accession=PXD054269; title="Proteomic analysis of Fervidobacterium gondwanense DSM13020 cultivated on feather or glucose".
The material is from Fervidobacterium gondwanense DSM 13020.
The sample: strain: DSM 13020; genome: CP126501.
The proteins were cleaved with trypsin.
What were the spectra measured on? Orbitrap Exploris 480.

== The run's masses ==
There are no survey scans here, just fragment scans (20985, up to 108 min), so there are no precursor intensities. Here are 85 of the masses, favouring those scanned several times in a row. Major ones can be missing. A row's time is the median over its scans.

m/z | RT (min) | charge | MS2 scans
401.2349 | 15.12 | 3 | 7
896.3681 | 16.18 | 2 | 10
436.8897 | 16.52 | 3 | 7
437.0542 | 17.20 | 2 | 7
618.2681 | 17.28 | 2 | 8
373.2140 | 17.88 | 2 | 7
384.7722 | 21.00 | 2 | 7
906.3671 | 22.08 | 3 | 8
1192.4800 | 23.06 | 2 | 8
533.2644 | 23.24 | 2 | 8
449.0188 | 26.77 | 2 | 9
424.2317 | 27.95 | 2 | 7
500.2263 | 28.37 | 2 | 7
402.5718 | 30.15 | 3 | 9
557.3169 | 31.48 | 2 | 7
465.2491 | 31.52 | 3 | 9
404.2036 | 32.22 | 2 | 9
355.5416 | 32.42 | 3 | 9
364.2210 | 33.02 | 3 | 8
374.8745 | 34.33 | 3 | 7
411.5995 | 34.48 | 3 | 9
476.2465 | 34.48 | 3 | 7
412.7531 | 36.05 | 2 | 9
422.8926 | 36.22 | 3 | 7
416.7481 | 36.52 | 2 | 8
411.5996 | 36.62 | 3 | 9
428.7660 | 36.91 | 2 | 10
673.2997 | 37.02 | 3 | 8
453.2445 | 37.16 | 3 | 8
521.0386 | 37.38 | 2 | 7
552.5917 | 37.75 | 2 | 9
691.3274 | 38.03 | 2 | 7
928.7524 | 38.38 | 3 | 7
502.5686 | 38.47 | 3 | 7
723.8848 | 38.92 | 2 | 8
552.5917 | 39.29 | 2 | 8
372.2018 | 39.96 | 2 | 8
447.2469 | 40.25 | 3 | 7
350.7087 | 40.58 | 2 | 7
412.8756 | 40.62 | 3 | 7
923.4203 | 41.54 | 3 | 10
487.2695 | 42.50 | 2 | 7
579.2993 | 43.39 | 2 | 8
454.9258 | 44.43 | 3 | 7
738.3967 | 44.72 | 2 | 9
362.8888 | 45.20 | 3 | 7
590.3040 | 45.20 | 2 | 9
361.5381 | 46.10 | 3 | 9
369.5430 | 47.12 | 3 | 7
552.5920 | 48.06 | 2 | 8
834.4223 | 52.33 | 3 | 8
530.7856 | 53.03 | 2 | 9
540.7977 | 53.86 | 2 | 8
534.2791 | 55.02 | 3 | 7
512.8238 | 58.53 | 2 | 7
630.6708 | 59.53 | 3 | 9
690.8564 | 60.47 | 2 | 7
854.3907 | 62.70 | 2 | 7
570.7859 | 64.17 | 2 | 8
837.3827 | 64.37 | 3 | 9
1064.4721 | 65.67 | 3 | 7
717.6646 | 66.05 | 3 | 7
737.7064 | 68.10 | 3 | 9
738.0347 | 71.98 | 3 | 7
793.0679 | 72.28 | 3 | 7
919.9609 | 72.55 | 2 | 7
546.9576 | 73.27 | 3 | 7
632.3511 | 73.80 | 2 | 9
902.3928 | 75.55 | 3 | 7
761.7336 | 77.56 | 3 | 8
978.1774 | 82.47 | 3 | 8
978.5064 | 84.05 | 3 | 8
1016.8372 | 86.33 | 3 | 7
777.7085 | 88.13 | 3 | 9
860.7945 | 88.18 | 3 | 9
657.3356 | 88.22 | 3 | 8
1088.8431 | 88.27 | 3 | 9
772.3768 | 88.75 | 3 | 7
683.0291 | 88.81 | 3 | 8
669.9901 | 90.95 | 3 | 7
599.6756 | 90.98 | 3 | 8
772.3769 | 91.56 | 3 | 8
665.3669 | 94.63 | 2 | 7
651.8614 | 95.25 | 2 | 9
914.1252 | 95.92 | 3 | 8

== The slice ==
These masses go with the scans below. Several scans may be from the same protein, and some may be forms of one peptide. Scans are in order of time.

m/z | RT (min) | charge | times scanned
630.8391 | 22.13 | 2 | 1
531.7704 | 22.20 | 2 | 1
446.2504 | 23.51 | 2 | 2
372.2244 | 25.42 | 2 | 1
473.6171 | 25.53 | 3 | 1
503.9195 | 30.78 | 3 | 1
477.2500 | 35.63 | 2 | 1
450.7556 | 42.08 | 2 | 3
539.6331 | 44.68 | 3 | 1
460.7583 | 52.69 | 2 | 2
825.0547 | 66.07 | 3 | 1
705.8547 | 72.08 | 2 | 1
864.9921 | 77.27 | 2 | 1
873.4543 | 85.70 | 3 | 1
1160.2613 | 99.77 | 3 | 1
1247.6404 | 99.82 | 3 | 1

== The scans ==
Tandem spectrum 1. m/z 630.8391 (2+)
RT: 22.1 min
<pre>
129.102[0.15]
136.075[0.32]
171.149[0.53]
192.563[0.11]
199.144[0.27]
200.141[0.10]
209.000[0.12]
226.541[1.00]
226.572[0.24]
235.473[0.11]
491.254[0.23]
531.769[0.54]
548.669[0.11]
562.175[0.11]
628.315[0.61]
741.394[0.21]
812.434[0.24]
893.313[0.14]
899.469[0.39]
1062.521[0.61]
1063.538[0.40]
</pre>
Best hit: VVYSALHGTGTR
Reliability: 99%
From: Phosphomannomutase (SAMN02745226_01774, A0A1M7TAH9)
Ion assignments: imm(Y) = 136.075, a2 = 171.149, b2 = 199.144, y5 = 491.254, y10^2 = 531.769, y6 = 628.315, y7 = 741.394, y8 = 812.434, y9 = 899.469, y10 = 1062.521

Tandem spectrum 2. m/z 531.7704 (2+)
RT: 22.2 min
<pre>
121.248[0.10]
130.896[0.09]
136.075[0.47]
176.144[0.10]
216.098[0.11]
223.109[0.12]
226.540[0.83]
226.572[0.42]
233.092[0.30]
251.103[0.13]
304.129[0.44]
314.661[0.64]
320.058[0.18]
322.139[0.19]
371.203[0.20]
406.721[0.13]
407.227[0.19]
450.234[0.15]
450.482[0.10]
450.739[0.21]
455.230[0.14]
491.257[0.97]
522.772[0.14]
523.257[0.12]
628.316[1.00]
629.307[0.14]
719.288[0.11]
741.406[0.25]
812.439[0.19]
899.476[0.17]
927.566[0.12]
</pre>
Relative to scan 1, the neutral mass is about 198.14 Da lighter. Shared peaks include scan 1's y5, y6, y7, y8 and y9.
Best hit: YSALHGTGTR
Reliability: 99%
From: Phosphomannomutase (SAMN02745226_01774, A0A1M7TAH9)
Ion assignments: imm(Y) = 136.075, internal GTG = 216.098, a2 = 223.109, b2-H2O = 233.092, b2 = 251.103, b3-H2O = 304.129, y6^2 = 314.661, b3 = 322.139, y7^2 = 371.203, y8^2 = 406.721, y9^2 = 450.234, y5 = 491.257, parent-H2O^2 = 522.772, parent-NH3^2 = 523.257, y6 = 628.316, b6 = 629.307, y7 = 741.406, y8 = 812.439, y9 = 899.476

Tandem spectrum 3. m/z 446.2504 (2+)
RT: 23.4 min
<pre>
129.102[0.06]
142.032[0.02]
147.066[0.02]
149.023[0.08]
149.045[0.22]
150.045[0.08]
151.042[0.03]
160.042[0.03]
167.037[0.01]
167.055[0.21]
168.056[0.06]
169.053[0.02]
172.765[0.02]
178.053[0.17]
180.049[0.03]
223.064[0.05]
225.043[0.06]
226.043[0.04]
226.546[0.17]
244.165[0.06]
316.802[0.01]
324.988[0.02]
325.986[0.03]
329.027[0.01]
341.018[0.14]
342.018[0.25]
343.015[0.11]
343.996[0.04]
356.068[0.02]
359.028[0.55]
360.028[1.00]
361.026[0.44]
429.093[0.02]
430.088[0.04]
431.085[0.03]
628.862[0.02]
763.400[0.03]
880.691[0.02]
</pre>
Best hit: KGSDFLPK
Reliability: 35%
From: Amino acid ABC transporter substrate-binding protein, PAAT family (SAMN02745226_01011, A0A1M7SKQ6), if the peptide is right
Ion assignments: y1-H2O = 129.102, y2 = 244.165, y7 = 763.400

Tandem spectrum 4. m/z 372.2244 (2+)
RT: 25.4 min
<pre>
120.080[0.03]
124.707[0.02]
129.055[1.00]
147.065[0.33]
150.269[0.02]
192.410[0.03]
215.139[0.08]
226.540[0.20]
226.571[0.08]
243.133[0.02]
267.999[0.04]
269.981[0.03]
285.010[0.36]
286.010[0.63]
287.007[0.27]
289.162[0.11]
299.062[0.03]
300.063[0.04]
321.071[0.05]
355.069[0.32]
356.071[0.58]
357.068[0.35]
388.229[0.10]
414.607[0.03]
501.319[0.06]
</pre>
Best hit: EIIVGGR
Reliability: 90%
From: TldD protein (SAMN02745226_00397, A0A1M7S0H9)
Ion assignments: a2 = 215.139, b2 = 243.133, y3 = 289.162, y4 = 388.229, y5 = 501.319

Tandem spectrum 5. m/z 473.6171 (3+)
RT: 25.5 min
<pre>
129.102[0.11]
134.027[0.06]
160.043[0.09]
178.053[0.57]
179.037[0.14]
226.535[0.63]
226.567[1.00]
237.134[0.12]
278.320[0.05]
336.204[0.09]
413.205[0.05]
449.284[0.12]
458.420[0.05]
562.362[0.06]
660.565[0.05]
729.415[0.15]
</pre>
Best hit: HVVILQPEEVKK
Reliability: 90%
From: TldD protein (SAMN02745226_00397, A0A1M7S0H9)
Ion assignments: y1-H2O = 129.102, b2 = 237.134, b3 = 336.204, b4 = 449.284, b5 = 562.362, y6 = 729.415

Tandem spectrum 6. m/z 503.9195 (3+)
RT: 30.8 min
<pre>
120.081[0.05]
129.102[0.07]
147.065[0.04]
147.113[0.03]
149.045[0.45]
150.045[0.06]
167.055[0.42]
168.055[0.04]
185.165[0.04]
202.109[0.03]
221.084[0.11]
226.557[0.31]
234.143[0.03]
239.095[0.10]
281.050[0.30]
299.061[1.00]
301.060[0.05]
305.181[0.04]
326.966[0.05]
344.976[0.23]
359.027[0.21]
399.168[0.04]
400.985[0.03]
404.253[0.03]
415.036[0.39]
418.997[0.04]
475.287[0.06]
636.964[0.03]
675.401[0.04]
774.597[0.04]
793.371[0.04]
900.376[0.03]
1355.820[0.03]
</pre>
Best hit: EGEFDEKTVAVASK
Reliability: 90%
From: Phosphomannomutase (SAMN02745226_01774, A0A1M7TAH9)
Ion assignments: imm(F) = 120.081, y1-H2O = 129.102, y1 = 147.113, y2 = 234.143, y3 = 305.181, y4 = 404.253, y5 = 475.287, y7 = 675.401

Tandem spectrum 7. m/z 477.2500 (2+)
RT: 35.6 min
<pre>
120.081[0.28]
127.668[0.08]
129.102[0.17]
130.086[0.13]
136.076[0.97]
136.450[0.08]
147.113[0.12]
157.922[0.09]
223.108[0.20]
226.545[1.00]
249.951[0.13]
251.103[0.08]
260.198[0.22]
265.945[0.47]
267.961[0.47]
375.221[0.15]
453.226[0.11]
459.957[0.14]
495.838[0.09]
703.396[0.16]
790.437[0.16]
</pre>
Best hit: YSTNIDLK
Reliability: 95%
From: TldD protein (SAMN02745226_00397, A0A1M7S0H9)
Ion assignments: y1-H2O = 129.102, y1-NH3 = 130.086, imm(Y) = 136.076, y1 = 147.113, a2 = 223.108, b2 = 251.103, y2 = 260.198, y3 = 375.221, y6 = 703.396, y7 = 790.437

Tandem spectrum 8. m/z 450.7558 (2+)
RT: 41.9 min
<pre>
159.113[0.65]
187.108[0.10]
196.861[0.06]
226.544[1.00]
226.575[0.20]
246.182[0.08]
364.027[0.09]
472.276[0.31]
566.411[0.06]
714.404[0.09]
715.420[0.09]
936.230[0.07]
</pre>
Best hit: SVELPEVK
Reliability: 90%
From: Phosphomannomutase (SAMN02745226_01774, A0A1M7TAH9)
Ion assignments: a2 = 159.113, b2 = 187.108, y2 = 246.182, y4 = 472.276, y6 = 714.404

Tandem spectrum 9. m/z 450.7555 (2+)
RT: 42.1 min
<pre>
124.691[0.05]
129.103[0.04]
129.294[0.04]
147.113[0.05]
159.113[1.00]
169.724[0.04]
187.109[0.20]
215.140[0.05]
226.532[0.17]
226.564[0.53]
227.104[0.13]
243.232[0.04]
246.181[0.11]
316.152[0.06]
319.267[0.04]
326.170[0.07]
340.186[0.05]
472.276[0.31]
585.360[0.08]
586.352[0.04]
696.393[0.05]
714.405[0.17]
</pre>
The same precursor as scan 8 and at about the same time. The peaks in common include scan 8's b2, y2, y4 and y6.
Best hit: SVELPEVK
Reliability: 99%
From: Phosphomannomutase (SAMN02745226_01774, A0A1M7TAH9)
Ion assignments: y1-H2O = 129.103, y1 = 147.113, a2 = 159.113, b2 = 187.109, internal PE = 227.104, y2 = 246.181, b3 = 316.152, internal PEV = 326.170, internal ELP = 340.186, y4 = 472.276, y5 = 585.360, y6-H2O = 696.393, y6 = 714.405

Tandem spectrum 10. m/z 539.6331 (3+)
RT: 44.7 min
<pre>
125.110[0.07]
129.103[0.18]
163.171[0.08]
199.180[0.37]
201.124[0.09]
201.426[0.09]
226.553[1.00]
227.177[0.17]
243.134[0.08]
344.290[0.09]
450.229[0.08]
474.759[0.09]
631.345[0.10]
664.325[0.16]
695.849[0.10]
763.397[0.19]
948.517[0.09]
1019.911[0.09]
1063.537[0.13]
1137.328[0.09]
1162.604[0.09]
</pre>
Best hit: IIEVVDGKVVDSTSR
Reliability: 99%
From: Chitobiase/beta-hexosaminidase C-terminal domain-containing protein (SAMN02745226_00427, A0A1M7S0Q4)
Ion assignments: a2 = 199.180, b2 = 227.177, internal IE = 243.134, y4 = 450.229, y9^2 = 474.759, y12^2 = 631.345, y6 = 664.325, y13^2 = 695.849, y7 = 763.397, y9 = 948.517, y10 = 1063.537, y11 = 1162.604

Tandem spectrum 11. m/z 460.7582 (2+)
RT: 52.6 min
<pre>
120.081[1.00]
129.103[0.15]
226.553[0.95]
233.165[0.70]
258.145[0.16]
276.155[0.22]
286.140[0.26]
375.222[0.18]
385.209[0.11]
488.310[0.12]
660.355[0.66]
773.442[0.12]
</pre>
Best hit: FIGDLVEK
Reliability: 99%
From: Phosphomannomutase (SAMN02745226_01774, A0A1M7TAH9)
Ion assignments: imm(F) = 120.081, y1-H2O = 129.103, a2 = 233.165, y2-H2O = 258.145, y2 = 276.155, internal IGD = 286.140, y3 = 375.222, internal GDLV = 385.209, y4 = 488.310, y6 = 660.355, y7 = 773.442

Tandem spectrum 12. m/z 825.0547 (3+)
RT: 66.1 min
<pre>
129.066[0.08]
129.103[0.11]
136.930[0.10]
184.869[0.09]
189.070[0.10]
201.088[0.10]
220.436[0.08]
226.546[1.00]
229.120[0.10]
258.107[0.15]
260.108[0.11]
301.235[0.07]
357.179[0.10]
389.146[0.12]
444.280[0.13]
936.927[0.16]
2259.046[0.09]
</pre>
Best hit: MGAEVIEVQEQMNHDGNFPTVK
Reliability: 60%
From: Phosphomannomutase (SAMN02745226_01774, A0A1M7TAH9), if the peptide is right
Ion assignments: y1-H2O = 129.103, b2 = 189.070, internal GAE = 258.107, b3 = 260.108, b4 = 389.146, y4 = 444.280, y16^2 = 936.927

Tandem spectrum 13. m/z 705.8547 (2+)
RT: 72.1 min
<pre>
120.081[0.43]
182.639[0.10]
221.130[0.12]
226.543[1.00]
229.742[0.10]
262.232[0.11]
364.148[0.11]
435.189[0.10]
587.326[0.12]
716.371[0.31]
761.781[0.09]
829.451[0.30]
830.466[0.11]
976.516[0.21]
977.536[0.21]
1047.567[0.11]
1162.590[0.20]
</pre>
Best hit: FTDAFLELQNGR
Reliability: 99%
From: Amino acid ABC transporter substrate-binding protein, PAAT family (SAMN02745226_01011, A0A1M7SKQ6)
Ion assignments: imm(F) = 120.081, a2 = 221.130, b3 = 364.148, b4 = 435.189, y5 = 587.326, y6 = 716.371, y7 = 829.451, y8 = 976.516, y9 = 1047.567, y10 = 1162.590

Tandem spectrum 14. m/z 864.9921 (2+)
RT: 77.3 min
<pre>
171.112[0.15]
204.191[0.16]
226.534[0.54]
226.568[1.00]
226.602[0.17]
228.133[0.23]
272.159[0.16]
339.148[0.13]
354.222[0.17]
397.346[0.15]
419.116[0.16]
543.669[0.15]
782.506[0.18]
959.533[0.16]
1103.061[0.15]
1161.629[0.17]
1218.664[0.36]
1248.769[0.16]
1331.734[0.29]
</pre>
Best hit: VAVQLGTTGDLVVSEIK
Reliability: 90%
From: Amino acid ABC transporter substrate-binding protein, PAAT family (SAMN02745226_01011, A0A1M7SKQ6)
Ion assignments: b2 = 171.112, internal LGT = 272.159, y9 = 959.533, y11 = 1161.629, y12 = 1218.664, y13 = 1331.734

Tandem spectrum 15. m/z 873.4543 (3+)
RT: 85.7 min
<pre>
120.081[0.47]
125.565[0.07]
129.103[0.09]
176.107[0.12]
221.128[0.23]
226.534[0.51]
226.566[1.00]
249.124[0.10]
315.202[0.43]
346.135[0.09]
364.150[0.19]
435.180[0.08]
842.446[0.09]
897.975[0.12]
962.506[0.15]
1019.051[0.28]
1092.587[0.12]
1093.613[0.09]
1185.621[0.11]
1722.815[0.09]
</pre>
Best hit: FTDAFLELQNGRVDAVVLDEAPAK
Reliability: 90%
From: Amino acid ABC transporter substrate-binding protein, PAAT family (SAMN02745226_01011, A0A1M7SKQ6)
Ion assignments: imm(F) = 120.081, y1-H2O = 129.103, a2 = 221.128, b2 = 249.124, y3 = 315.202, b3-H2O = 346.135, b3 = 364.150, b4 = 435.180, y8 = 842.446, y17^2 = 897.975, y18^2 = 962.506, y19^2 = 1019.051, y20^2 = 1092.587, y22^2 = 1185.621

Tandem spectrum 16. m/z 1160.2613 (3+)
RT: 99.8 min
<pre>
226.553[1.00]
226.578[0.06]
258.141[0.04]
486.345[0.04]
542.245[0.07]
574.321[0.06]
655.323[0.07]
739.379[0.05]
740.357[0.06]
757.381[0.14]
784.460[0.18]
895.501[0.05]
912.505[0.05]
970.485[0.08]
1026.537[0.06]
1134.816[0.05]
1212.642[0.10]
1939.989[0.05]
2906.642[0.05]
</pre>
Best hit: TSNGVQAVPEVTDILSDLVEQAWNQPINAIEK
Reliability: 60%
From: Phosphomannomutase (SAMN02745226_01774, A0A1M7TAH9), if the peptide is right
Ion assignments: y2-H2O = 258.141, internal PEVTD = 542.245, y5 = 574.321, b8-H2O = 739.379, b8-NH3 = 740.357, b8 = 757.381, y7 = 784.460, y8-NH3 = 895.501, y8 = 912.505, y9 = 1026.537, y10 = 1212.642

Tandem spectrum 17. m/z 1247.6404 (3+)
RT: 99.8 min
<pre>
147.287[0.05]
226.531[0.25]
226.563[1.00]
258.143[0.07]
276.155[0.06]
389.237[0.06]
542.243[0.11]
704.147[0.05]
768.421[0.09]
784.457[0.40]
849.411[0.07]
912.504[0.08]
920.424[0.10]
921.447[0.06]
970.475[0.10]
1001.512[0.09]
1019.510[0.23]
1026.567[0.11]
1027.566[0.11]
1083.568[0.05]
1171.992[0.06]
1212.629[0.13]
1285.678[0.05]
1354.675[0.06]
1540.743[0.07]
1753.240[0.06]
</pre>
Best hit: VYTSNGVQAVPEVTDILSDLVEQAWNQPINAIEK
Reliability: 60%
From: Phosphomannomutase (SAMN02745226_01774, A0A1M7TAH9), if the peptide is right
Ion assignments: y2-H2O = 258.143, y2 = 276.155, y3 = 389.237, internal PEVTD = 542.243, y7 = 784.457, b8 = 849.411, y8 = 912.504, b10-H2O = 1001.512, b10 = 1019.510, y9 = 1026.567, y9+i = 1027.566, y10 = 1212.629

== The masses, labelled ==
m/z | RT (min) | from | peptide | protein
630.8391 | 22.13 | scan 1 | VVYSALHGTGTR | Phosphomannomutase (A0A1M7TAH9)
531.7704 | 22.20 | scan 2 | YSALHGTGTR | Phosphomannomutase (A0A1M7TAH9)
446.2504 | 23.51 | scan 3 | KGSDFLPK (only a guess) | Amino acid ABC transporter substrate-binding protein, PAAT family (A0A1M7SKQ6), if the peptide is right
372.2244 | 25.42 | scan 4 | EIIVGGR | TldD protein (A0A1M7S0H9)
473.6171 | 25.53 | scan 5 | HVVILQPEEVKK | TldD protein (A0A1M7S0H9)
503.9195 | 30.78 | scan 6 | EGEFDEKTVAVASK | Phosphomannomutase (A0A1M7TAH9)
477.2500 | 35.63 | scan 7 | YSTNIDLK | TldD protein (A0A1M7S0H9)
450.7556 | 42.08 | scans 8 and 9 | SVELPEVK | Phosphomannomutase (A0A1M7TAH9)
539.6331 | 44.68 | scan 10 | IIEVVDGKVVDSTSR | Chitobiase/beta-hexosaminidase C-terminal domain-containing protein (A0A1M7S0Q4)
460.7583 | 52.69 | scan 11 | FIGDLVEK | Phosphomannomutase (A0A1M7TAH9)
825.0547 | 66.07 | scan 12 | MGAEVIEVQEQMNHDGNFPTVK (uncertain) | Phosphomannomutase (A0A1M7TAH9), if the peptide is right
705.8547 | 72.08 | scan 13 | FTDAFLELQNGR | Amino acid ABC transporter substrate-binding protein, PAAT family (A0A1M7SKQ6)
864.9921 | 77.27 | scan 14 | VAVQLGTTGDLVVSEIK | Amino acid ABC transporter substrate-binding protein, PAAT family (A0A1M7SKQ6)
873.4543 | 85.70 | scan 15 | FTDAFLELQNGRVDAVVLDEAPAK | Amino acid ABC transporter substrate-binding protein, PAAT family (A0A1M7SKQ6)
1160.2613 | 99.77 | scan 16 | TSNGVQAVPEVTDILSDLVEQAWNQPINAIEK (uncertain) | Phosphomannomutase (A0A1M7TAH9), if the peptide is right
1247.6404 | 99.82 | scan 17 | VYTSNGVQAVPEVTDILSDLVEQAWNQPINAIEK (uncertain) | Phosphomannomutase (A0A1M7TAH9), if the peptide is right

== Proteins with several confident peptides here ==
- Scans 1, 2, 6, 8, 9 and 11: 5 peptides of Phosphomannomutase (SAMN02745226_01774, A0A1M7TAH9). These scans cover residues 15-28, 173-184, 315-322 and 403-410 of its 482 residues. Scans 12, 16 and 17 may belong here too.
- Scans 4, 5 and 7: 3 peptides of TldD protein (SAMN02745226_00397, A0A1M7S0H9). These scans cover residues 33-40, 110-121 and 457-463 of its 465 residues.
- Scans 13, 14 and 15: 3 peptides of Amino acid ABC transporter substrate-binding protein, PAAT family (SAMN02745226_01011, A0A1M7SKQ6). These scans cover residues 143-159 and 169-192 of its 250 residues. Scan 3 may belong here too.